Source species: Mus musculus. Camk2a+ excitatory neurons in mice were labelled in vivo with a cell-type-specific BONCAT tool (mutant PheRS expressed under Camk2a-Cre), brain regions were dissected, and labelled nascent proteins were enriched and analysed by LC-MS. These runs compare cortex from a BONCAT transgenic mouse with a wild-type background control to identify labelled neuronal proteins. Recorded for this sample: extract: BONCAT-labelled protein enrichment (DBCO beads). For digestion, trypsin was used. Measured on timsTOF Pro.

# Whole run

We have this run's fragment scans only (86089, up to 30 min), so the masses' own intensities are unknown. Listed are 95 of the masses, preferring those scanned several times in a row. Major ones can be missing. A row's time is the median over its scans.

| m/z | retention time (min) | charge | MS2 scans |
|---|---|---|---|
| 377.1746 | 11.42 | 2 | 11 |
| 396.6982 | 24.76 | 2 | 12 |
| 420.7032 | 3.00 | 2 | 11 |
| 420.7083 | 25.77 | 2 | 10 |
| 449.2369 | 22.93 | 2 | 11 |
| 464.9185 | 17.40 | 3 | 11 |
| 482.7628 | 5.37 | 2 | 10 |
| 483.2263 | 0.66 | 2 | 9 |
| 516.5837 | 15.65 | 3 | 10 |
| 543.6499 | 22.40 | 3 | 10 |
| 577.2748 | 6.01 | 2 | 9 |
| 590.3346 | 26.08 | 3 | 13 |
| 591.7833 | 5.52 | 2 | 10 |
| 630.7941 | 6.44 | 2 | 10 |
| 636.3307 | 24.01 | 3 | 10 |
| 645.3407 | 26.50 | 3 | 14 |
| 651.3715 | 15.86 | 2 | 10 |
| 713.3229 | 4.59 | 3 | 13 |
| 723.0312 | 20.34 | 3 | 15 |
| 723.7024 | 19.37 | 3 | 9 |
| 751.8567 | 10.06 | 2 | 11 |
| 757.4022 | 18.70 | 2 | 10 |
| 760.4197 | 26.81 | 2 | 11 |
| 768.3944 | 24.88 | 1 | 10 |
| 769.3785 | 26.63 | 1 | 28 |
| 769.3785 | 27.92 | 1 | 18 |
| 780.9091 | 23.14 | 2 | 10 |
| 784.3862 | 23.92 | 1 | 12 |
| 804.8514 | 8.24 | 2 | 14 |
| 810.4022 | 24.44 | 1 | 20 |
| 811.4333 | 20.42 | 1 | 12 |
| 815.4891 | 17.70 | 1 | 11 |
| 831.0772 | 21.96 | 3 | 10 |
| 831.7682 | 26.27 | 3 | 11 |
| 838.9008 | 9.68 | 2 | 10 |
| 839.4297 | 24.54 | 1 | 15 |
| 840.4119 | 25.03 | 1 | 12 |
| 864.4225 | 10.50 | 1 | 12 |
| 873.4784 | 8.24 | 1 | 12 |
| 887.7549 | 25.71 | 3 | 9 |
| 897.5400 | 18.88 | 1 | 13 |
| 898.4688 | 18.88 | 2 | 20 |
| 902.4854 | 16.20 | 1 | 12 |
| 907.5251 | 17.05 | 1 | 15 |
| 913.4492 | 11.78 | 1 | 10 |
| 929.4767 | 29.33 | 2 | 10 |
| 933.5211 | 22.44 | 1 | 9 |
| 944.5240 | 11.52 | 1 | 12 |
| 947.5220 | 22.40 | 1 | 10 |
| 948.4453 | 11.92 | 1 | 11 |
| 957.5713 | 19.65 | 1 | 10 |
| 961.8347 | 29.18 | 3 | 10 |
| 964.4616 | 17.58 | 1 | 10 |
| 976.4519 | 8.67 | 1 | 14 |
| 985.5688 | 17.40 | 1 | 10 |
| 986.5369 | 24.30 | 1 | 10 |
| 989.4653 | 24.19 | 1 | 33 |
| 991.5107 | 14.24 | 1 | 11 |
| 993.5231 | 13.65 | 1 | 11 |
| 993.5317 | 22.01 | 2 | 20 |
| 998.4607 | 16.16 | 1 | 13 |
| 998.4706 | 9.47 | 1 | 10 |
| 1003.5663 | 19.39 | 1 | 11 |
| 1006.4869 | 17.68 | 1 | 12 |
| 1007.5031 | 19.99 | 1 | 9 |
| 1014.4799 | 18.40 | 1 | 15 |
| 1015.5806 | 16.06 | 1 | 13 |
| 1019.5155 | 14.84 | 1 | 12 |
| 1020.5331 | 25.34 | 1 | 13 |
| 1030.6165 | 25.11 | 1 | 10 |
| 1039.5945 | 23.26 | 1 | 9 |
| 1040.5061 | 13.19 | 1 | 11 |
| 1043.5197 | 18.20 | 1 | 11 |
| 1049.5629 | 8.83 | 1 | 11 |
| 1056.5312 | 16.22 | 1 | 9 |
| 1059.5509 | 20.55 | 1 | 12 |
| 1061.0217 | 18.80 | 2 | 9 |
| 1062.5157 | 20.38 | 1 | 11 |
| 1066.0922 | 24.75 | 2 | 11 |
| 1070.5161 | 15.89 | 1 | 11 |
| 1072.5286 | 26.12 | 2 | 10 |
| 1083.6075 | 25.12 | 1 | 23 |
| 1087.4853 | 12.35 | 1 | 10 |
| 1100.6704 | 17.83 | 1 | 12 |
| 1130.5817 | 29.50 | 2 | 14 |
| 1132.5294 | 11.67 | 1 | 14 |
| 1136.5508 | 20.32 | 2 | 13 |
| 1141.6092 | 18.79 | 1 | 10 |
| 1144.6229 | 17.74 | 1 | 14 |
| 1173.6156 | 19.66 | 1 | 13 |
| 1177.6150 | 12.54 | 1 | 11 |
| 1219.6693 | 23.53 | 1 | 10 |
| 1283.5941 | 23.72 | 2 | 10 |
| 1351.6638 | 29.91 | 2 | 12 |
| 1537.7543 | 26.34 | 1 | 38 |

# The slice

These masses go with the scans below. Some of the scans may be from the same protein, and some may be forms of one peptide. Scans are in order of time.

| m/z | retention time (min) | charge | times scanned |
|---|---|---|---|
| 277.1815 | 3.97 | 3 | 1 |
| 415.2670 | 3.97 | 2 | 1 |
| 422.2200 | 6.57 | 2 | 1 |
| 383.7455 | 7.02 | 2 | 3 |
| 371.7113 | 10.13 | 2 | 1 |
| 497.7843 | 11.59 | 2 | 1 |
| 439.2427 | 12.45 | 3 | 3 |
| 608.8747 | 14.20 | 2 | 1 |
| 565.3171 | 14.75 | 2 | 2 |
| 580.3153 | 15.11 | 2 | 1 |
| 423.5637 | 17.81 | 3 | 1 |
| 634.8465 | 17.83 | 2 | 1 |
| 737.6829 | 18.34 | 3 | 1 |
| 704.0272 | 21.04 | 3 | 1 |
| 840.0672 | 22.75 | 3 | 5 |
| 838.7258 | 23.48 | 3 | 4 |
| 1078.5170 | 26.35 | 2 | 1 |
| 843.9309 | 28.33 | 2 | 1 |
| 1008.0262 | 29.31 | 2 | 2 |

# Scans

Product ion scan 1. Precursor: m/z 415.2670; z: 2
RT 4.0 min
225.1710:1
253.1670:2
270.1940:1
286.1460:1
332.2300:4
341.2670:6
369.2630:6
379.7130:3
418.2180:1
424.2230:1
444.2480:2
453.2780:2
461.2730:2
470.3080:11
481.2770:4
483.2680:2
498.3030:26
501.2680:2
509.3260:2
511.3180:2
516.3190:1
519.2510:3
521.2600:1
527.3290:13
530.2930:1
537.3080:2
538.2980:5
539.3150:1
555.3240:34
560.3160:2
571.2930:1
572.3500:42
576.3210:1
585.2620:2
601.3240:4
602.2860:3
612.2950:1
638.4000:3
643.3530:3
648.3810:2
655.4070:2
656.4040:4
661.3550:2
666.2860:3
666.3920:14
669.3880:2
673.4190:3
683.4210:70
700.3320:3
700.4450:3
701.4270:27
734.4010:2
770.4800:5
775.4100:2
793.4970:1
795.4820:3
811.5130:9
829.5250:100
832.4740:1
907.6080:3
Peptide call: RLVEGKK - 99%
From: Neurotrimin (Ntm, Q99PJ0)
Annotated peaks:
225.1710:1 unassigned
253.1670:2 b2-NH3
270.1940:1 b2
286.1460:1 unassigned
332.2300:4 y3
341.2670:6 a3
369.2630:6 b3
379.7130:3 unassigned
418.2180:1 unassigned
424.2230:1 unassigned
444.2480:2 y4-NH3
453.2780:2 unassigned
461.2730:2 y4
470.3080:11 a4
481.2770:4 b4-NH3
483.2680:2 unassigned
498.3030:26 b4
501.2680:2 unassigned
509.3260:2 unassigned
511.3180:2 unassigned
516.3190:1 unassigned
519.2510:3 unassigned
521.2600:1 unassigned
527.3290:13 a5
530.2930:1 unassigned
537.3080:2 b5-H2O
538.2980:5 b5-NH3
539.3150:1 unassigned
555.3240:34 b5
560.3160:2 unassigned
571.2930:1 unassigned
572.3500:42 unassigned
576.3210:1 unassigned
585.2620:2 unassigned
601.3240:4 unassigned
602.2860:3 unassigned
612.2950:1 unassigned
638.4000:3 unassigned
643.3530:3 unassigned
648.3810:2 unassigned
655.4070:2 y6-H2O
656.4040:4 y6-NH3
661.3550:2 unassigned
666.2860:3 unassigned
666.3920:14 b6-NH3
669.3880:2 unassigned
673.4190:3 y6
683.4210:70 b6
700.3320:3 unassigned
700.4450:3 unassigned
701.4270:27 unassigned
734.4010:2 unassigned
770.4800:5 unassigned
775.4100:2 unassigned
793.4970:1 unassigned
795.4820:3 unassigned
811.5130:9 unassigned
829.5250:100 precursor
832.4740:1 unassigned
907.6080:3 unassigned

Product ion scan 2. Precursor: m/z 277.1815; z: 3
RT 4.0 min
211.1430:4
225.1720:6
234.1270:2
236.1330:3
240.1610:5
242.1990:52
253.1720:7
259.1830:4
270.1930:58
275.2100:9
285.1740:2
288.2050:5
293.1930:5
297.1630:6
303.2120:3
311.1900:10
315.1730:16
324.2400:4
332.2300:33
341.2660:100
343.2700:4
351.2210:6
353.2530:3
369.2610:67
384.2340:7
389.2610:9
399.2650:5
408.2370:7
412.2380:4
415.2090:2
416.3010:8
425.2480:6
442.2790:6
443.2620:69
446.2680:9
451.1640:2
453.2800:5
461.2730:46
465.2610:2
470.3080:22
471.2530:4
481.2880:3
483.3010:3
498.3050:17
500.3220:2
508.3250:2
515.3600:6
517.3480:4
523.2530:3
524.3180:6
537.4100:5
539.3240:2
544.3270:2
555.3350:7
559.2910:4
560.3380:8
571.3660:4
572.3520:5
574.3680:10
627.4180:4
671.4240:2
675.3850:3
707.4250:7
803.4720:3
Same neutral mass as scan 1, in a different charge state and at about the same time. Shared peaks include scan 1's b2, b3, b4, y3 and y4.
Peptide call: RLVEGKK - 90%
From: Neurotrimin (Ntm, Q99PJ0)
Annotated peaks:
211.1430:4 unassigned
225.1720:6 unassigned
234.1270:2 unassigned
236.1330:3 unassigned
240.1610:5 unassigned
242.1990:52 a2
253.1720:7 unassigned
259.1830:4 unassigned
270.1930:58 b2
275.2100:9 y2
285.1740:2 unassigned
288.2050:5 unassigned
293.1930:5 unassigned
297.1630:6 unassigned
303.2120:3 unassigned
311.1900:10 unassigned
315.1730:16 unassigned
324.2400:4 unassigned
332.2300:33 y3
341.2660:100 a3
343.2700:4 unassigned
351.2210:6 unassigned
353.2530:3 unassigned
369.2610:67 b3
384.2340:7 unassigned
389.2610:9 unassigned
399.2650:5 unassigned
408.2370:7 unassigned
412.2380:4 unassigned
415.2090:2 unassigned
416.3010:8 unassigned
425.2480:6 unassigned
442.2790:6 unassigned
443.2620:69 y4-H2O
446.2680:9 unassigned
451.1640:2 unassigned
453.2800:5 unassigned
461.2730:46 y4
465.2610:2 unassigned
470.3080:22 a4
471.2530:4 unassigned
481.2880:3 unassigned
483.3010:3 unassigned
498.3050:17 b4
500.3220:2 unassigned
508.3250:2 unassigned
515.3600:6 unassigned
517.3480:4 unassigned
523.2530:3 unassigned
524.3180:6 unassigned
537.4100:5 unassigned
539.3240:2 unassigned
544.3270:2 unassigned
555.3350:7 unassigned
559.2910:4 unassigned
560.3380:8 y5
571.3660:4 unassigned
572.3520:5 unassigned
574.3680:10 unassigned
627.4180:4 unassigned
671.4240:2 unassigned
675.3850:3 unassigned
707.4250:7 unassigned
803.4720:3 unassigned

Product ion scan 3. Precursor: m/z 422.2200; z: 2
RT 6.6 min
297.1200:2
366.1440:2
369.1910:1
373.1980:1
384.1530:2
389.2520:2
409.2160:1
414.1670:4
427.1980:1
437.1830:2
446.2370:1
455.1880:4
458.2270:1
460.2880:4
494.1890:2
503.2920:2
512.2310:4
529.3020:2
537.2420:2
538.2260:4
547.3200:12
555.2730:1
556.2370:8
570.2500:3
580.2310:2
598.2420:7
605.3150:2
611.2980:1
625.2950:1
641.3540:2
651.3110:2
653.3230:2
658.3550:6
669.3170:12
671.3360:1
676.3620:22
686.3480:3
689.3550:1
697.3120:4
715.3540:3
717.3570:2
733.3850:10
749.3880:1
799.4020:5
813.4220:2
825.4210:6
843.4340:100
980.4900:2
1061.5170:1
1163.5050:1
Peptide call: none found

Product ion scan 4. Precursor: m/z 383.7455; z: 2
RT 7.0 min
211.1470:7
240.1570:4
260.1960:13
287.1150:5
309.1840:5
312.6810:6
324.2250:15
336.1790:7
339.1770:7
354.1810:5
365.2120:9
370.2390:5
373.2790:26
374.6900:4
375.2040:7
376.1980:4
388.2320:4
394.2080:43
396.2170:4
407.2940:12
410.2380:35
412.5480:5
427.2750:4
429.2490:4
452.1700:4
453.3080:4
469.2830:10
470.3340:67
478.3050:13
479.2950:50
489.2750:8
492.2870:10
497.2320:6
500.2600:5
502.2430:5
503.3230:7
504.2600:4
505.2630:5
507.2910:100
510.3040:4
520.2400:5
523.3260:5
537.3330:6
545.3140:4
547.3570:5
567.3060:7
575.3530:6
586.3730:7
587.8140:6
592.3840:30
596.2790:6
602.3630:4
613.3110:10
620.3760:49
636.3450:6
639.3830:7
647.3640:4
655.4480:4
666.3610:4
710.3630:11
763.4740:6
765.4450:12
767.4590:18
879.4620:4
Peptide call: [Gln->pyro-Glu]-QGKPLLK - 99%
From: Synaptotagmin-like protein 2 (Sytl2, A0A5F8MPH5)
Annotated peaks:
211.1470:7 unassigned
240.1570:4 unassigned
260.1960:13 y2
287.1150:5 unassigned
309.1840:5 unassigned
312.6810:6 unassigned
324.2250:15 internal PLL
336.1790:7 unassigned
339.1770:7 unassigned
354.1810:5 unassigned
365.2120:9 unassigned
370.2390:5 unassigned
373.2790:26 y3
374.6900:4 unassigned
375.2040:7 unassigned
376.1980:4 b4-H2O
388.2320:4 unassigned
394.2080:43 b4
396.2170:4 unassigned
407.2940:12 unassigned
410.2380:35 unassigned
412.5480:5 unassigned
427.2750:4 unassigned
429.2490:4 unassigned
452.1700:4 unassigned
453.3080:4 y4-NH3
469.2830:10 unassigned
470.3340:67 y4
478.3050:13 unassigned
479.2950:50 a5
489.2750:8 b5-H2O
492.2870:10 unassigned
497.2320:6 unassigned
500.2600:5 unassigned
502.2430:5 unassigned
503.3230:7 unassigned
504.2600:4 unassigned
505.2630:5 unassigned
507.2910:100 b5
510.3040:4 unassigned
520.2400:5 unassigned
523.3260:5 unassigned
537.3330:6 unassigned
545.3140:4 unassigned
547.3570:5 unassigned
567.3060:7 unassigned
575.3530:6 unassigned
586.3730:7 unassigned
587.8140:6 unassigned
592.3840:30 a6
596.2790:6 unassigned
602.3630:4 b6-H2O
613.3110:10 unassigned
620.3760:49 b6
636.3450:6 unassigned
639.3830:7 unassigned
647.3640:4 unassigned
655.4480:4 y6
666.3610:4 unassigned
710.3630:11 unassigned
763.4740:6 unassigned
765.4450:12 unassigned
767.4590:18 unassigned
879.4620:4 unassigned

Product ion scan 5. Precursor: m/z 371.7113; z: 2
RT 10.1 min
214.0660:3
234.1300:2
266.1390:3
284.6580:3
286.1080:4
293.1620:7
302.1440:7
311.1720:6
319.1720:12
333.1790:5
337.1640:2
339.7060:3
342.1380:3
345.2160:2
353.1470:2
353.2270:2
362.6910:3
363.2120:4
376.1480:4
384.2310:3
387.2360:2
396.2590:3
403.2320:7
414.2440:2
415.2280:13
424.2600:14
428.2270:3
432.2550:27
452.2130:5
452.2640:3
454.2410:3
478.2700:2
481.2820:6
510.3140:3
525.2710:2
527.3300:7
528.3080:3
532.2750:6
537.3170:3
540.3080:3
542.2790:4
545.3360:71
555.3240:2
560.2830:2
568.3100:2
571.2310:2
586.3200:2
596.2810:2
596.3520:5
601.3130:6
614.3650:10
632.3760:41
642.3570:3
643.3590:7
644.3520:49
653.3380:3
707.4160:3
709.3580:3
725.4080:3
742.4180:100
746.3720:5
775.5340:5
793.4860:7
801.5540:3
Peptide call: QS[Dehydrated]LLGSR - 80%
From: Rho guanine nucleotide exchange factor 2 (Arhgef2, Q60875), if the peptide is right
Annotated peaks:
214.0660:3 unassigned
234.1300:2 unassigned
266.1390:3 unassigned
284.6580:3 unassigned
286.1080:4 unassigned
293.1620:7 b3-H2O
302.1440:7 y3-NH3
311.1720:6 b3
319.1720:12 y3
333.1790:5 unassigned
337.1640:2 unassigned
339.7060:3 unassigned
342.1380:3 unassigned
345.2160:2 unassigned
353.1470:2 unassigned
353.2270:2 unassigned
362.6910:3 unassigned
363.2120:4 unassigned
376.1480:4 unassigned
384.2310:3 unassigned
387.2360:2 unassigned
396.2590:3 a4
403.2320:7 unassigned
414.2440:2 y4-H2O
415.2280:13 y4-NH3
424.2600:14 b4
428.2270:3 unassigned
432.2550:27 y4
452.2130:5 unassigned
452.2640:3 unassigned
454.2410:3 unassigned
478.2700:2 unassigned
481.2820:6 b5
510.3140:3 unassigned
525.2710:2 unassigned
527.3300:7 y5-H2O
528.3080:3 y5-NH3
532.2750:6 unassigned
537.3170:3 unassigned
540.3080:3 unassigned
542.2790:4 unassigned
545.3360:71 y5
555.3240:2 unassigned
560.2830:2 unassigned
568.3100:2 b6
571.2310:2 unassigned
586.3200:2 unassigned
596.2810:2 unassigned
596.3520:5 y6-H2O
601.3130:6 unassigned
614.3650:10 y6
632.3760:41 unassigned
642.3570:3 unassigned
643.3590:7 unassigned
644.3520:49 unassigned
653.3380:3 unassigned
707.4160:3 unassigned
709.3580:3 unassigned
725.4080:3 unassigned
742.4180:100 precursor
746.3720:5 unassigned
775.5340:5 unassigned
793.4860:7 unassigned
801.5540:3 unassigned

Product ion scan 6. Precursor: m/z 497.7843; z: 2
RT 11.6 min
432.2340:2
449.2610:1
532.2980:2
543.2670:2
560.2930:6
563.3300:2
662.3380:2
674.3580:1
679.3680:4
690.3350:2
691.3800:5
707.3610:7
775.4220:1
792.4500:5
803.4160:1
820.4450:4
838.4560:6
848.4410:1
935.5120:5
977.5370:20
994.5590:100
Peptide call: RFQQFIR - 99%
From: Rho guanine nucleotide exchange factor 2 (Arhgef2, Q60875)
Annotated peaks:
432.2340:2 b3
449.2610:1 unassigned
532.2980:2 a4
543.2670:2 b4-NH3
560.2930:6 b4
563.3300:2 y4
662.3380:2 unassigned
674.3580:1 y5-NH3
679.3680:4 a5
690.3350:2 b5-NH3
691.3800:5 unassigned
707.3610:7 b5
775.4220:1 unassigned
792.4500:5 a6
803.4160:1 b6-NH3
820.4450:4 b6
838.4560:6 y6
848.4410:1 unassigned
935.5120:5 unassigned
977.5370:20 unassigned
994.5590:100 precursor

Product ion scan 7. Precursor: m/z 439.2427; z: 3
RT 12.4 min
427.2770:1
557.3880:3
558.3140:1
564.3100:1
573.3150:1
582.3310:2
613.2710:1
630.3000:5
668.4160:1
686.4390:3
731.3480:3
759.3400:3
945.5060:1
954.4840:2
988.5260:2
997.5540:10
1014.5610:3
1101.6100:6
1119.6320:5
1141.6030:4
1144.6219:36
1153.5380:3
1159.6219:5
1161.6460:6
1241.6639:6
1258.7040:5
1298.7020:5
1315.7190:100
Peptide call: GPFGRDELLRR - 99%
From: Rho guanine nucleotide exchange factor 2 (Arhgef2, Q60875)
Annotated peaks:
427.2770:1 y3-NH3
557.3880:3 y4
558.3140:1 unassigned
564.3100:1 unassigned
573.3150:1 unassigned
582.3310:2 unassigned
613.2710:1 b6-NH3
630.3000:5 b6
668.4160:1 y5-H2O
686.4390:3 y5
731.3480:3 a7
759.3400:3 b7
945.5060:1 unassigned
954.4840:2 unassigned
988.5260:2 unassigned
997.5540:10 y8-NH3
1014.5610:3 y8
1101.6100:6 unassigned
1119.6320:5 unassigned
1141.6030:4 b10
1144.6219:36 y9-NH3
1153.5380:3 unassigned
1159.6219:5 unassigned
1161.6460:6 y9
1241.6639:6 y10-NH3
1258.7040:5 y10
1298.7020:5 unassigned
1315.7190:100 precursor

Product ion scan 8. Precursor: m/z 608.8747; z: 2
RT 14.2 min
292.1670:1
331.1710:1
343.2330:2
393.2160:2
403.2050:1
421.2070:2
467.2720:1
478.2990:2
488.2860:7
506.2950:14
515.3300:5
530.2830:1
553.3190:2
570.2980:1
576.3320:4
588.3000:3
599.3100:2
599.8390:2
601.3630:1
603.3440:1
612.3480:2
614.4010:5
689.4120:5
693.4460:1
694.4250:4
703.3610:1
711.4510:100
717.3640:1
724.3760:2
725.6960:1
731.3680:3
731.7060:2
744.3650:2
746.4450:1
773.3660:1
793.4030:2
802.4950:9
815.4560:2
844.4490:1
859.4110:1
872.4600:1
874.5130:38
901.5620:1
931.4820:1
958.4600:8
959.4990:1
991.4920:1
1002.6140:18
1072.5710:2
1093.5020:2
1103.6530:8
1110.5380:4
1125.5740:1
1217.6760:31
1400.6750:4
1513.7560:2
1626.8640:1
Peptide call: ITKYPVLINR - 99%
From: Rho guanine nucleotide exchange factor 2 (Arhgef2, Q60875)
Annotated peaks:
292.1670:1 internal KY
331.1710:1 unassigned
343.2330:2 b3
393.2160:2 unassigned
403.2050:1 unassigned
421.2070:2 unassigned
467.2720:1 unassigned
478.2990:2 a4
488.2860:7 b4-H2O
506.2950:14 b4
515.3300:5 y4
530.2830:1 unassigned
553.3190:2 unassigned
570.2980:1 unassigned
576.3320:4 unassigned
588.3000:3 unassigned
599.3100:2 unassigned
599.8390:2 unassigned
601.3630:1 unassigned
603.3440:1 b5
612.3480:2 unassigned
614.4010:5 y5
689.4120:5 unassigned
693.4460:1 unassigned
694.4250:4 y6-NH3
703.3610:1 unassigned
711.4510:100 y6
717.3640:1 unassigned
724.3760:2 unassigned
725.6960:1 unassigned
731.3680:3 unassigned
731.7060:2 unassigned
744.3650:2 unassigned
746.4450:1 unassigned
773.3660:1 unassigned
793.4030:2 unassigned
802.4950:9 unassigned
815.4560:2 unassigned
844.4490:1 unassigned
859.4110:1 unassigned
872.4600:1 unassigned
874.5130:38 y7
901.5620:1 unassigned
931.4820:1 unassigned
958.4600:8 unassigned
959.4990:1 unassigned
991.4920:1 unassigned
1002.6140:18 y8
1072.5710:2 unassigned
1093.5020:2 unassigned
1103.6530:8 y9
1110.5380:4 unassigned
1125.5740:1 unassigned
1217.6760:31 unassigned
1400.6750:4 unassigned
1513.7560:2 unassigned
1626.8640:1 unassigned

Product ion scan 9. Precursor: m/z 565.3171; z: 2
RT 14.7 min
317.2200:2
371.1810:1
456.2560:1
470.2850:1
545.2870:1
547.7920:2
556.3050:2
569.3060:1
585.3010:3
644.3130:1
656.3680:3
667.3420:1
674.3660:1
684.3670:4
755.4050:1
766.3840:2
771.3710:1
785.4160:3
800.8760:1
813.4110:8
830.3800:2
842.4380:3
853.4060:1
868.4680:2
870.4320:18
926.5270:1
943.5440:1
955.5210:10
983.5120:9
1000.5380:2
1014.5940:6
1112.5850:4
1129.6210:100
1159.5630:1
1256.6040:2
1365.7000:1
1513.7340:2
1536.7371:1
Peptide call: DALREVEGLK - 99%
From: Rho guanine nucleotide exchange factor 2 (Arhgef2, Q60875)
Annotated peaks:
317.2200:2 y3
371.1810:1 unassigned
456.2560:1 b4
470.2850:1 unassigned
545.2870:1 unassigned
547.7920:2 unassigned
556.3050:2 precursor-H2O^2
569.3060:1 unassigned
585.3010:3 b5
644.3130:1 unassigned
656.3680:3 y6-H2O
667.3420:1 b6-NH3
674.3660:1 y6
684.3670:4 b6
755.4050:1 unassigned
766.3840:2 unassigned
771.3710:1 unassigned
785.4160:3 a7
800.8760:1 unassigned
813.4110:8 b7
830.3800:2 unassigned
842.4380:3 a8
853.4060:1 b8-NH3
868.4680:2 unassigned
870.4320:18 b8
926.5270:1 y8-NH3
943.5440:1 y8
955.5210:10 a9
983.5120:9 b9
1000.5380:2 unassigned
1014.5940:6 y9
1112.5850:4 unassigned
1129.6210:100 precursor
1159.5630:1 unassigned
1256.6040:2 unassigned
1365.7000:1 unassigned
1513.7340:2 unassigned
1536.7371:1 unassigned

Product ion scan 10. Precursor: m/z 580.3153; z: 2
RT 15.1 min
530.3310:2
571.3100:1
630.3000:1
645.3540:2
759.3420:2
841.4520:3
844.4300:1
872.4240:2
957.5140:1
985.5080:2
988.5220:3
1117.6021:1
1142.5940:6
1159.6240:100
Against scan 7, this peptide measures about 156.09 Da lighter. Shared peaks include scan 7's b6 and b7. Shifted by that mass: that scan's b10 to 985.51 (b9 here).
Peptide call: GPFGRDELLR - 90%
From: Rho guanine nucleotide exchange factor 2 (Arhgef2, Q60875)
Annotated peaks:
530.3310:2 y4
571.3100:1 precursor-H2O^2
630.3000:1 b6
645.3540:2 y5
759.3420:2 b7
841.4520:3 y7-NH3
844.4300:1 a8
872.4240:2 b8
957.5140:1 a9
985.5080:2 b9
988.5220:3 y8-NH3
1117.6021:1 unassigned
1142.5940:6 unassigned
1159.6240:100 precursor

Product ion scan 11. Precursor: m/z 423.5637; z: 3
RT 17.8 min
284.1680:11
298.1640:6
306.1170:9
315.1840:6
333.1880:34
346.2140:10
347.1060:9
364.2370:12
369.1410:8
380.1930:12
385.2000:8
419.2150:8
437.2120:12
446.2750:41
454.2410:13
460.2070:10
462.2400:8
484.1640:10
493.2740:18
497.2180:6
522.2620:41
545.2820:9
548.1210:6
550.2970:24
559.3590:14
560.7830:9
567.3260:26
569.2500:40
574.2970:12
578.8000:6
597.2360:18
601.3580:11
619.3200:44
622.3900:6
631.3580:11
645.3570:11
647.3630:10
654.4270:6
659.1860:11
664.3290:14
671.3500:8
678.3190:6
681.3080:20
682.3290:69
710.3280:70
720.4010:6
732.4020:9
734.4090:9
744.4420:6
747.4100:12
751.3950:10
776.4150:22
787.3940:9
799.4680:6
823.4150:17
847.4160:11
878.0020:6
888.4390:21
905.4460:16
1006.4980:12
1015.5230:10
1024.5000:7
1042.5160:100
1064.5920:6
Peptide call: LIHEGC[Carbamidomethyl]LLWK - 99%
From: Rho guanine nucleotide exchange factor 2 (Arhgef2, Q60875)
Annotated peaks:
284.1680:11 unassigned
298.1640:6 unassigned
306.1170:9 unassigned
315.1840:6 unassigned
333.1880:34 y2
346.2140:10 unassigned
347.1060:9 unassigned
364.2370:12 b3
369.1410:8 unassigned
380.1930:12 y6-NH3^2
385.2000:8 unassigned
419.2150:8 unassigned
437.2120:12 internal IHEG
446.2750:41 y3
454.2410:13 unassigned
460.2070:10 unassigned
462.2400:8 unassigned
484.1640:10 unassigned
493.2740:18 b4
497.2180:6 unassigned
522.2620:41 unassigned
545.2820:9 unassigned
548.1210:6 unassigned
550.2970:24 b5
559.3590:14 y4
560.7830:9 unassigned
567.3260:26 unassigned
569.2500:40 unassigned
574.2970:12 unassigned
578.8000:6 unassigned
597.2360:18 unassigned
601.3580:11 unassigned
619.3200:44 unassigned
622.3900:6 unassigned
631.3580:11 unassigned
645.3570:11 unassigned
647.3630:10 unassigned
654.4270:6 unassigned
659.1860:11 unassigned
664.3290:14 unassigned
671.3500:8 unassigned
678.3190:6 unassigned
681.3080:20 unassigned
682.3290:69 a6
710.3280:70 b6
720.4010:6 unassigned
732.4020:9 unassigned
734.4090:9 unassigned
744.4420:6 unassigned
747.4100:12 unassigned
751.3950:10 unassigned
776.4150:22 y6
787.3940:9 unassigned
799.4680:6 unassigned
823.4150:17 b7
847.4160:11 unassigned
878.0020:6 unassigned
888.4390:21 y7-NH3
905.4460:16 y7
1006.4980:12 unassigned
1015.5230:10 unassigned
1024.5000:7 y8-H2O
1042.5160:100 y8
1064.5920:6 unassigned

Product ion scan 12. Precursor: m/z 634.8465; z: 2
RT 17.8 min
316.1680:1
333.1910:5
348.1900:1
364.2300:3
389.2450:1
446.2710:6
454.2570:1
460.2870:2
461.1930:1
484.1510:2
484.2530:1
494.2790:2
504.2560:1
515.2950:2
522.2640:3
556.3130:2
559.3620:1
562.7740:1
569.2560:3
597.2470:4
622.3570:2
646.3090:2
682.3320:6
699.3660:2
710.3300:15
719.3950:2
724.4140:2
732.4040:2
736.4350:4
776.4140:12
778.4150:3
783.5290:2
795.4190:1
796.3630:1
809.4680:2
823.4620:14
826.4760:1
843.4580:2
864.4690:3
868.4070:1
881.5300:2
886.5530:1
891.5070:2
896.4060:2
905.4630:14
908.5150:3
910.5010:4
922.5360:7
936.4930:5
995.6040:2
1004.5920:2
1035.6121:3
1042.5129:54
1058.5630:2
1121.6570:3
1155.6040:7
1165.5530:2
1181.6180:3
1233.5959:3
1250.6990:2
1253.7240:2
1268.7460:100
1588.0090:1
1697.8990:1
Same neutral mass as scan 11, at another charge and at about the same time. The peaks in common include scan 11's b3, b6, y2, y3, y4, y6, y7 and y8.
Peptide call: LIHEGC[Carbamidomethyl]LLWK - 99%
From: Rho guanine nucleotide exchange factor 2 (Arhgef2, Q60875)
Annotated peaks:
316.1680:1 y2-NH3
333.1910:5 y2
348.1900:1 unassigned
364.2300:3 b3
389.2450:1 unassigned
446.2710:6 y3
454.2570:1 unassigned
460.2870:2 unassigned
461.1930:1 unassigned
484.1510:2 unassigned
484.2530:1 unassigned
494.2790:2 unassigned
504.2560:1 unassigned
515.2950:2 unassigned
522.2640:3 unassigned
556.3130:2 unassigned
559.3620:1 y4
562.7740:1 unassigned
569.2560:3 unassigned
597.2470:4 unassigned
622.3570:2 unassigned
646.3090:2 unassigned
682.3320:6 a6
699.3660:2 unassigned
710.3300:15 b6
719.3950:2 y5
724.4140:2 unassigned
732.4040:2 unassigned
736.4350:4 unassigned
776.4140:12 y6
778.4150:3 unassigned
783.5290:2 unassigned
795.4190:1 unassigned
796.3630:1 unassigned
809.4680:2 unassigned
823.4620:14 unassigned
826.4760:1 unassigned
843.4580:2 unassigned
864.4690:3 unassigned
868.4070:1 unassigned
881.5300:2 unassigned
886.5530:1 unassigned
891.5070:2 unassigned
896.4060:2 unassigned
905.4630:14 y7
908.5150:3 unassigned
910.5010:4 unassigned
922.5360:7 unassigned
936.4930:5 b8
995.6040:2 unassigned
1004.5920:2 unassigned
1035.6121:3 unassigned
1042.5129:54 y8
1058.5630:2 unassigned
1121.6570:3 unassigned
1155.6040:7 y9
1165.5530:2 unassigned
1181.6180:3 unassigned
1233.5959:3 unassigned
1250.6990:2 unassigned
1253.7240:2 unassigned
1268.7460:100 unassigned
1588.0090:1 unassigned
1697.8990:1 unassigned

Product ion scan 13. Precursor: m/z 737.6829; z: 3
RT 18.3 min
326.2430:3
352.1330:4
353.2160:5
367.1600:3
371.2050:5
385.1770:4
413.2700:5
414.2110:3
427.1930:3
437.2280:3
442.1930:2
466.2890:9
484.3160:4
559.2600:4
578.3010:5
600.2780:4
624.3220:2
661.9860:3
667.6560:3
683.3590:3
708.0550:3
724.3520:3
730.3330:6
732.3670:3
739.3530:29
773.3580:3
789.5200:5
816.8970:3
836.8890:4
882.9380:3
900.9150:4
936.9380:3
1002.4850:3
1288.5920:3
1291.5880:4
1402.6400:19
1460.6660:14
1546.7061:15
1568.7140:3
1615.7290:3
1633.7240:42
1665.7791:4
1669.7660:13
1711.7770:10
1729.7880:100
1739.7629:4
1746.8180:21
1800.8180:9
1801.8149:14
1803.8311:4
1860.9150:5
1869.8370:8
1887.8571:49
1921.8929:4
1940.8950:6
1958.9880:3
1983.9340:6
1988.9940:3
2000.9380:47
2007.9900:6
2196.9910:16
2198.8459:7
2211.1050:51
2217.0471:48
Peptide call: GM[Oxidation]FLISSGPPEM[Oxidation]YEVHAASR - 90%
From: Rho guanine nucleotide exchange factor 2 (Arhgef2, Q60875)
Annotated peaks:
326.2430:3 unassigned
352.1330:4 b3
353.2160:5 unassigned
367.1600:3 unassigned
371.2050:5 unassigned
385.1770:4 unassigned
413.2700:5 unassigned
414.2110:3 unassigned
427.1930:3 unassigned
437.2280:3 unassigned
442.1930:2 unassigned
466.2890:9 unassigned
484.3160:4 unassigned
559.2600:4 unassigned
578.3010:5 b5
600.2780:4 unassigned
624.3220:2 unassigned
661.9860:3 unassigned
667.6560:3 unassigned
683.3590:3 unassigned
708.0550:3 unassigned
724.3520:3 unassigned
730.3330:6 y13^2
732.3670:3 unassigned
739.3530:29 unassigned
773.3580:3 unassigned
789.5200:5 unassigned
816.8970:3 unassigned
836.8890:4 unassigned
882.9380:3 unassigned
900.9150:4 unassigned
936.9380:3 unassigned
1002.4850:3 unassigned
1288.5920:3 unassigned
1291.5880:4 unassigned
1402.6400:19 y12
1460.6660:14 unassigned
1546.7061:15 y14
1568.7140:3 unassigned
1615.7290:3 y15-H2O
1633.7240:42 y15
1665.7791:4 unassigned
1669.7660:13 unassigned
1711.7770:10 unassigned
1729.7880:100 y16-NH3
1739.7629:4 unassigned
1746.8180:21 y16
1800.8180:9 unassigned
1801.8149:14 unassigned
1803.8311:4 unassigned
1860.9150:5 unassigned
1869.8370:8 unassigned
1887.8571:49 unassigned
1921.8929:4 unassigned
1940.8950:6 unassigned
1958.9880:3 unassigned
1983.9340:6 unassigned
1988.9940:3 unassigned
2000.9380:47 unassigned
2007.9900:6 unassigned
2196.9910:16 unassigned
2198.8459:7 unassigned
2211.1050:51 unassigned
2217.0471:48 unassigned

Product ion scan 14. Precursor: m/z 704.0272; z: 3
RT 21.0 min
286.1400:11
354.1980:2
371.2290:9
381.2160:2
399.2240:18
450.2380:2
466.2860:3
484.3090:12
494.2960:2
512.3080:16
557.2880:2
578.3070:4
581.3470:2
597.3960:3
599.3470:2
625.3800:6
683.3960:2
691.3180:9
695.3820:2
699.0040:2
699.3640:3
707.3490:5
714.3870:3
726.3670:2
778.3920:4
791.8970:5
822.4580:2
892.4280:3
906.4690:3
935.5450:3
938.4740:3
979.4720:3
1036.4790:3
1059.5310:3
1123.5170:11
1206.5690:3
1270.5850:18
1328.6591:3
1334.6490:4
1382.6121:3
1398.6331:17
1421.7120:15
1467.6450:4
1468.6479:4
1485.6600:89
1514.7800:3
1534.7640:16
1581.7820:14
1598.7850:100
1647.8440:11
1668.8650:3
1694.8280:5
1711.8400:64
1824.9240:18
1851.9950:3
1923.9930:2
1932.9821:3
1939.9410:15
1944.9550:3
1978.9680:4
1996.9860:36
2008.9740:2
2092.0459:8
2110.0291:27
Peptide call: LGDLLISQFSGSNAEQM[Oxidation]RK - 99%
From: Rho guanine nucleotide exchange factor 2 (Arhgef2, Q60875)
Annotated peaks:
286.1400:11 b3
354.1980:2 unassigned
371.2290:9 a4
381.2160:2 b4-H2O
399.2240:18 b4
450.2380:2 unassigned
466.2860:3 unassigned
484.3090:12 a5
494.2960:2 b5-H2O
512.3080:16 b5
557.2880:2 unassigned
578.3070:4 y4
581.3470:2 unassigned
597.3960:3 unassigned
599.3470:2 unassigned
625.3800:6 unassigned
683.3960:2 unassigned
691.3180:9 y12-NH3^2
695.3820:2 unassigned
699.0040:2 unassigned
699.3640:3 unassigned
707.3490:5 y5
714.3870:3 y6-CH4SO
726.3670:2 unassigned
778.3920:4 y6
791.8970:5 unassigned
822.4580:2 b8-H2O
892.4280:3 y7
906.4690:3 unassigned
935.5450:3 unassigned
938.4740:3 unassigned
979.4720:3 y8
1036.4790:3 y9
1059.5310:3 unassigned
1123.5170:11 y10
1206.5690:3 unassigned
1270.5850:18 y11
1328.6591:3 unassigned
1334.6490:4 y12-CH4SO
1382.6121:3 unassigned
1398.6331:17 y12
1421.7120:15 unassigned
1467.6450:4 y13-H2O
1468.6479:4 y13-NH3
1485.6600:89 y13
1514.7800:3 unassigned
1534.7640:16 y14-CH4SO
1581.7820:14 unassigned
1598.7850:100 unassigned
1647.8440:11 y15-CH4SO
1668.8650:3 unassigned
1694.8280:5 y15-NH3
1711.8400:64 y15
1824.9240:18 y16
1851.9950:3 unassigned
1923.9930:2 unassigned
1932.9821:3 y18-CH4SO
1939.9410:15 y17
1944.9550:3 unassigned
1978.9680:4 y18-H2O
1996.9860:36 y18
2008.9740:2 unassigned
2092.0459:8 unassigned
2110.0291:27 unassigned

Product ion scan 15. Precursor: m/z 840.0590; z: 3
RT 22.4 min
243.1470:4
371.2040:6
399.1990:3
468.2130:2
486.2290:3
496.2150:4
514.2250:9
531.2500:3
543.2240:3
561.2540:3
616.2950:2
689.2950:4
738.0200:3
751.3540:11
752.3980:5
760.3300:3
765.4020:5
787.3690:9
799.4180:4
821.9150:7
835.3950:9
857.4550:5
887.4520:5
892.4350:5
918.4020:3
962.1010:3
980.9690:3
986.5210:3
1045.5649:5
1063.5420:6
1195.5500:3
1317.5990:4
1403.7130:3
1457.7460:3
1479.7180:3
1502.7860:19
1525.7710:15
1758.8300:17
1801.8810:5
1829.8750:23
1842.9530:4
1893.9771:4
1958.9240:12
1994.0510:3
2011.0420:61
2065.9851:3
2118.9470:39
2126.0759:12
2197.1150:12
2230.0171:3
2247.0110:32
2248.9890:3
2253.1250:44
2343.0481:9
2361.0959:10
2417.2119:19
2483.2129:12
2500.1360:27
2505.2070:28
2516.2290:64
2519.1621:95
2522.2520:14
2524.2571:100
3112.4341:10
Peptide call: GTLQC[Carbamidomethyl]EASAVPSAEFQW[Trp->Kynurenin]FKDDK - 35%
From: Neurotrimin (Ntm, Q99PJ0), if the peptide is right
Annotated peaks:
243.1470:4 unassigned
371.2040:6 unassigned
399.1990:3 unassigned
468.2130:2 unassigned
486.2290:3 unassigned
496.2150:4 unassigned
514.2250:9 unassigned
531.2500:3 unassigned
543.2240:3 b5-NH3
561.2540:3 unassigned
616.2950:2 unassigned
689.2950:4 b6
738.0200:3 unassigned
751.3540:11 y12^2
752.3980:5 unassigned
760.3300:3 b7
765.4020:5 unassigned
787.3690:9 y20^3
799.4180:4 unassigned
821.9150:7 unassigned
835.3950:9 unassigned
857.4550:5 unassigned
887.4520:5 unassigned
892.4350:5 unassigned
918.4020:3 b9
962.1010:3 unassigned
980.9690:3 unassigned
986.5210:3 unassigned
1045.5649:5 unassigned
1063.5420:6 unassigned
1195.5500:3 unassigned
1317.5990:4 unassigned
1403.7130:3 unassigned
1457.7460:3 unassigned
1479.7180:3 unassigned
1502.7860:19 unassigned
1525.7710:15 unassigned
1758.8300:17 y15
1801.8810:5 unassigned
1829.8750:23 y16
1842.9530:4 unassigned
1893.9771:4 unassigned
1958.9240:12 y17
1994.0510:3 unassigned
2011.0420:61 unassigned
2065.9851:3 unassigned
2118.9470:39 y18
2126.0759:12 unassigned
2197.1150:12 unassigned
2230.0171:3 unassigned
2247.0110:32 y19
2248.9890:3 unassigned
2253.1250:44 unassigned
2343.0481:9 y20-NH3
2361.0959:10 unassigned
2417.2119:19 unassigned
2483.2129:12 unassigned
2500.1360:27 unassigned
2505.2070:28 unassigned
2516.2290:64 unassigned
2519.1621:95 unassigned
2522.2520:14 unassigned
2524.2571:100 unassigned
3112.4341:10 unassigned

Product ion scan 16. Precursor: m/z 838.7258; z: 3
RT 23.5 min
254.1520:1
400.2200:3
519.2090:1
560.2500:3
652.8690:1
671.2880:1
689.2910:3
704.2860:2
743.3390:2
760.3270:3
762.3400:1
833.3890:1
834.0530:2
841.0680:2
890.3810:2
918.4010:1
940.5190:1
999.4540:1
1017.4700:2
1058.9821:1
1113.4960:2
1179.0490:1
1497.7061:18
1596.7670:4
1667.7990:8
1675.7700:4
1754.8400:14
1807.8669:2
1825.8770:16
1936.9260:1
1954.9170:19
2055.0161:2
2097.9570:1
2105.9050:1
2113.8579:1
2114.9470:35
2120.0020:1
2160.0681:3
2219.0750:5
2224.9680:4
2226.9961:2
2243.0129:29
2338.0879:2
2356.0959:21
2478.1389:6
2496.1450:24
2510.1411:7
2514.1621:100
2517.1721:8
Peptide call: GTLQC[Carbamidomethyl]EASAVPSAEFQWFKDDK - 90%
From: Neurotrimin (Ntm, Q99PJ0)
Annotated peaks:
254.1520:1 b3-H2O
400.2200:3 b4
519.2090:1 unassigned
560.2500:3 b5
652.8690:1 unassigned
671.2880:1 b6-H2O
689.2910:3 b6
704.2860:2 unassigned
743.3390:2 unassigned
760.3270:3 b7
762.3400:1 unassigned
833.3890:1 unassigned
834.0530:2 unassigned
841.0680:2 unassigned
890.3810:2 unassigned
918.4010:1 b9
940.5190:1 unassigned
999.4540:1 b10-H2O
1017.4700:2 b10
1058.9821:1 unassigned
1113.4960:2 y19-NH3^2
1179.0490:1 unassigned
1497.7061:18 y12
1596.7670:4 y13
1667.7990:8 y14
1675.7700:4 unassigned
1754.8400:14 y15
1807.8669:2 y16-H2O
1825.8770:16 y16
1936.9260:1 y17-H2O
1954.9170:19 y17
2055.0161:2 unassigned
2097.9570:1 unassigned
2105.9050:1 unassigned
2113.8579:1 unassigned
2114.9470:35 y18
2120.0020:1 b19-H2O
2160.0681:3 unassigned
2219.0750:5 unassigned
2224.9680:4 unassigned
2226.9961:2 unassigned
2243.0129:29 y19
2338.0879:2 y20-H2O
2356.0959:21 y20
2478.1389:6 unassigned
2496.1450:24 unassigned
2510.1411:7 unassigned
2514.1621:100 precursor
2517.1721:8 unassigned

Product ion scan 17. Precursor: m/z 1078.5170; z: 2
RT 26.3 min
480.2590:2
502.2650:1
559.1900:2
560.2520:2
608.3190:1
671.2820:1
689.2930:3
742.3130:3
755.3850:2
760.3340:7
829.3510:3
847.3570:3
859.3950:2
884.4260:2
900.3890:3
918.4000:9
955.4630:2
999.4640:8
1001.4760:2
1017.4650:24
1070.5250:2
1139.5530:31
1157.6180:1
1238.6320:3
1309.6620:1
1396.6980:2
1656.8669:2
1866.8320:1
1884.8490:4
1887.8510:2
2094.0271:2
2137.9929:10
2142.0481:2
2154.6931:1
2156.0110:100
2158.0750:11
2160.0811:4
Against scan 16, the neutral mass is about 358.14 Da lighter. The peaks in common include scan 16's b5, b6, b7, b9 and b10. Shifted by that mass: that scan's y12 to 1139.55 (y9 here), y13 to 1238.63 (y10 here), y14 to 1309.66 (y11 here), y15 to 1396.70 (y12 here), y19 to 1884.85 (y16 here).
Peptide call: GTLQC[Carbamidomethyl]EASAVPSAEFQWFK - 99%
From: Neurotrimin (Ntm, Q99PJ0)
Annotated peaks:
480.2590:2 y3
502.2650:1 unassigned
559.1900:2 unassigned
560.2520:2 b5
608.3190:1 y4
671.2820:1 b6-H2O
689.2930:3 b6
742.3130:3 b7-H2O
755.3850:2 y5
760.3340:7 b7
829.3510:3 b8-H2O
847.3570:3 b8
859.3950:2 unassigned
884.4260:2 y6
900.3890:3 b9-H2O
918.4000:9 b9
955.4630:2 y7
999.4640:8 y17^2
1001.4760:2 unassigned
1017.4650:24 b10
1070.5250:2 unassigned
1139.5530:31 y9
1157.6180:1 unassigned
1238.6320:3 y10
1309.6620:1 y11
1396.6980:2 y12
1656.8669:2 unassigned
1866.8320:1 y16-H2O
1884.8490:4 y16
1887.8510:2 unassigned
2094.0271:2 unassigned
2137.9929:10 unassigned
2142.0481:2 unassigned
2154.6931:1 unassigned
2156.0110:100 precursor
2158.0750:11 unassigned
2160.0811:4 unassigned

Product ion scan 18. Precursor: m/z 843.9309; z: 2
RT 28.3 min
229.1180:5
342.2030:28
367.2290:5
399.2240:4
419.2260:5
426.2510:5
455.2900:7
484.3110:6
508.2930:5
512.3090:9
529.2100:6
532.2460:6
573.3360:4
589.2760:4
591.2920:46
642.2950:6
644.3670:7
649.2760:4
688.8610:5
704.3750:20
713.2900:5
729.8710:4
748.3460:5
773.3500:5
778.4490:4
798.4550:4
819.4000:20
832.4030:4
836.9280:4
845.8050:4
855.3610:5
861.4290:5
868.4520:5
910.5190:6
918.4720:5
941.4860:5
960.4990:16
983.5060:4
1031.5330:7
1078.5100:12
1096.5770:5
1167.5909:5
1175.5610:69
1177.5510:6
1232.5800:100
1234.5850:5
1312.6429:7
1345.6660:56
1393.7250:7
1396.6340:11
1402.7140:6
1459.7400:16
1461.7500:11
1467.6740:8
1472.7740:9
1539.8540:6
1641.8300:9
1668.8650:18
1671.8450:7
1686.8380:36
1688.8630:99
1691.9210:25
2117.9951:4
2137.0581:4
Peptide call: DLLLGPC[Carbamidomethyl]VDLPMTSR - 99%
From: Rho guanine nucleotide exchange factor 2 (Arhgef2, Q60875)
Annotated peaks:
229.1180:5 b2
342.2030:28 b3
367.2290:5 unassigned
399.2240:4 unassigned
419.2260:5 unassigned
426.2510:5 unassigned
455.2900:7 b4
484.3110:6 a5
508.2930:5 unassigned
512.3090:9 b5
529.2100:6 unassigned
532.2460:6 unassigned
573.3360:4 unassigned
589.2760:4 unassigned
591.2920:46 y5
642.2950:6 unassigned
644.3670:7 unassigned
649.2760:4 unassigned
688.8610:5 unassigned
704.3750:20 y6
713.2900:5 unassigned
729.8710:4 y13^2
748.3460:5 unassigned
773.3500:5 unassigned
778.4490:4 unassigned
798.4550:4 unassigned
819.4000:20 y7
832.4030:4 unassigned
836.9280:4 unassigned
845.8050:4 unassigned
855.3610:5 unassigned
861.4290:5 unassigned
868.4520:5 b8
910.5190:6 unassigned
918.4720:5 y8
941.4860:5 unassigned
960.4990:16 unassigned
983.5060:4 b9
1031.5330:7 unassigned
1078.5100:12 y9
1096.5770:5 b10
1167.5909:5 unassigned
1175.5610:69 y10
1177.5510:6 unassigned
1232.5800:100 y11
1234.5850:5 unassigned
1312.6429:7 unassigned
1345.6660:56 y12
1393.7250:7 unassigned
1396.6340:11 unassigned
1402.7140:6 unassigned
1459.7400:16 unassigned
1461.7500:11 unassigned
1467.6740:8 unassigned
1472.7740:9 unassigned
1539.8540:6 unassigned
1641.8300:9 unassigned
1668.8650:18 unassigned
1671.8450:7 unassigned
1686.8380:36 unassigned
1688.8630:99 unassigned
1691.9210:25 unassigned
2117.9951:4 unassigned
2137.0581:4 unassigned

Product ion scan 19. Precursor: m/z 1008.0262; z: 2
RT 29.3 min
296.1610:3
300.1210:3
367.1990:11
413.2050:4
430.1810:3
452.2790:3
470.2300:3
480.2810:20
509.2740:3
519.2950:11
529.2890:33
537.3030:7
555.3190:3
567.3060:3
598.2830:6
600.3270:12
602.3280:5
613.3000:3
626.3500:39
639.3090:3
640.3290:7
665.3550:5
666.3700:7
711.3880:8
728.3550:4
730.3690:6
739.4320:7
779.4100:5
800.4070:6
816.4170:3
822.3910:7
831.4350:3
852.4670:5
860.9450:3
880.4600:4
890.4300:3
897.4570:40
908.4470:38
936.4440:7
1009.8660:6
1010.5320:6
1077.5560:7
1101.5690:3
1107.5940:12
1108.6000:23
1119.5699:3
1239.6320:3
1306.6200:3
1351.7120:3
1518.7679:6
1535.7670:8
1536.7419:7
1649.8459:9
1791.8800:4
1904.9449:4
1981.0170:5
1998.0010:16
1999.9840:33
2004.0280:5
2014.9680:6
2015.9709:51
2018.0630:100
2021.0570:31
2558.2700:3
Peptide call: [Gln->pyro-Glu]-QLAALGQNEPLPAEAPWAR - 99%
From: Rho guanine nucleotide exchange factor 2 (Arhgef2, Q60875)
Annotated peaks:
296.1610:3 b3
300.1210:3 unassigned
367.1990:11 b4
413.2050:4 unassigned
430.1810:3 unassigned
452.2790:3 unassigned
470.2300:3 unassigned
480.2810:20 b5
509.2740:3 unassigned
519.2950:11 b6-H2O
529.2890:33 y4
537.3030:7 b6
555.3190:3 unassigned
567.3060:3 unassigned
598.2830:6 unassigned
600.3270:12 y5
602.3280:5 unassigned
613.3000:3 unassigned
626.3500:39 unassigned
639.3090:3 unassigned
640.3290:7 unassigned
665.3550:5 b7
666.3700:7 unassigned
711.3880:8 unassigned
728.3550:4 unassigned
730.3690:6 unassigned
739.4320:7 unassigned
779.4100:5 b8
800.4070:6 y7
816.4170:3 y15-NH3^2
822.3910:7 unassigned
831.4350:3 unassigned
852.4670:5 unassigned
860.9450:3 unassigned
880.4600:4 unassigned
890.4300:3 b9-H2O
897.4570:40 y8
908.4470:38 b9
936.4440:7 unassigned
1009.8660:6 unassigned
1010.5320:6 y9
1077.5560:7 unassigned
1101.5690:3 b11-NH3
1107.5940:12 y10
1108.6000:23 unassigned
1119.5699:3 unassigned
1239.6320:3 unassigned
1306.6200:3 unassigned
1351.7120:3 unassigned
1518.7679:6 unassigned
1535.7670:8 y14
1536.7419:7 unassigned
1649.8459:9 unassigned
1791.8800:4 unassigned
1904.9449:4 unassigned
1981.0170:5 unassigned
1998.0010:16 unassigned
1999.9840:33 unassigned
2004.0280:5 unassigned
2014.9680:6 unassigned
2015.9709:51 unassigned
2018.0630:100 unassigned
2021.0570:31 unassigned
2558.2700:3 unassigned

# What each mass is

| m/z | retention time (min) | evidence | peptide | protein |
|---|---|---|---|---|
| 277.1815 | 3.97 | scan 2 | RLVEGKK | Ntm |
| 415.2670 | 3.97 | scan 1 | RLVEGKK | Ntm |
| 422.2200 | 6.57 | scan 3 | no label | - |
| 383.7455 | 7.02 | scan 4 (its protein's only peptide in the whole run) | [Gln->pyro-Glu]-QGKPLLK | Sytl2 (rests on one peptide) |
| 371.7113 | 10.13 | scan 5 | QS[Dehydrated]LLGSR (uncertain) | Arhgef2, if the peptide is right |
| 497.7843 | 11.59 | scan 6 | RFQQFIR | Arhgef2 |
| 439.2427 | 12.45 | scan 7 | GPFGRDELLRR | Arhgef2 |
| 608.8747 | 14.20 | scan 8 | ITKYPVLINR | Arhgef2 |
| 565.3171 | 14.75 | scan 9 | DALREVEGLK | Arhgef2 |
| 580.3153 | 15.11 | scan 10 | GPFGRDELLR | Arhgef2 |
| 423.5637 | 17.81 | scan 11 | LIHEGC[Carbamidomethyl]LLWK | Arhgef2 |
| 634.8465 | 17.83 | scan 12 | LIHEGC[Carbamidomethyl]LLWK | Arhgef2 |
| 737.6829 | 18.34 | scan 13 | GM[Oxidation]FLISSGPPEM[Oxidation]YEVHAASR | Arhgef2 |
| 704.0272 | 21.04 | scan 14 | LGDLLISQFSGSNAEQM[Oxidation]RK | Arhgef2 |
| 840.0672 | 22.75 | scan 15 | GTLQC[Carbamidomethyl]EASAVPSAEFQW[Trp->Kynurenin]FKDDK (only a guess) | Ntm, if the peptide is right |
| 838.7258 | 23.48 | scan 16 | GTLQC[Carbamidomethyl]EASAVPSAEFQWFKDDK | Ntm |
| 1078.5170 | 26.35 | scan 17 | GTLQC[Carbamidomethyl]EASAVPSAEFQWFK | Ntm |
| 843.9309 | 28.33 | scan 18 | DLLLGPC[Carbamidomethyl]VDLPMTSR | Arhgef2 |
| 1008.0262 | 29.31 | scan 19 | [Gln->pyro-Glu]-QLAALGQNEPLPAEAPWAR | Arhgef2 |

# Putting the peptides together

- Scans 1, 2, 16 and 17: 3 peptides of Neurotrimin (Ntm, Q99PJ0). These scans cover residues 239-267 of its 344 residues. Scan 15 may belong here too.
- Scans 6, 7, 8, 9, 10, 11, 12, 13, 14, 18 and 19: 10 peptides of Rho guanine nucleotide exchange factor 2 (Arhgef2, Q60875). These scans cover residues 319-337, 362-368, 392-401, 462-472, 474-483, 538-557, 658-682 and 858-876 of its 985 residues. Scan 5 may belong here too.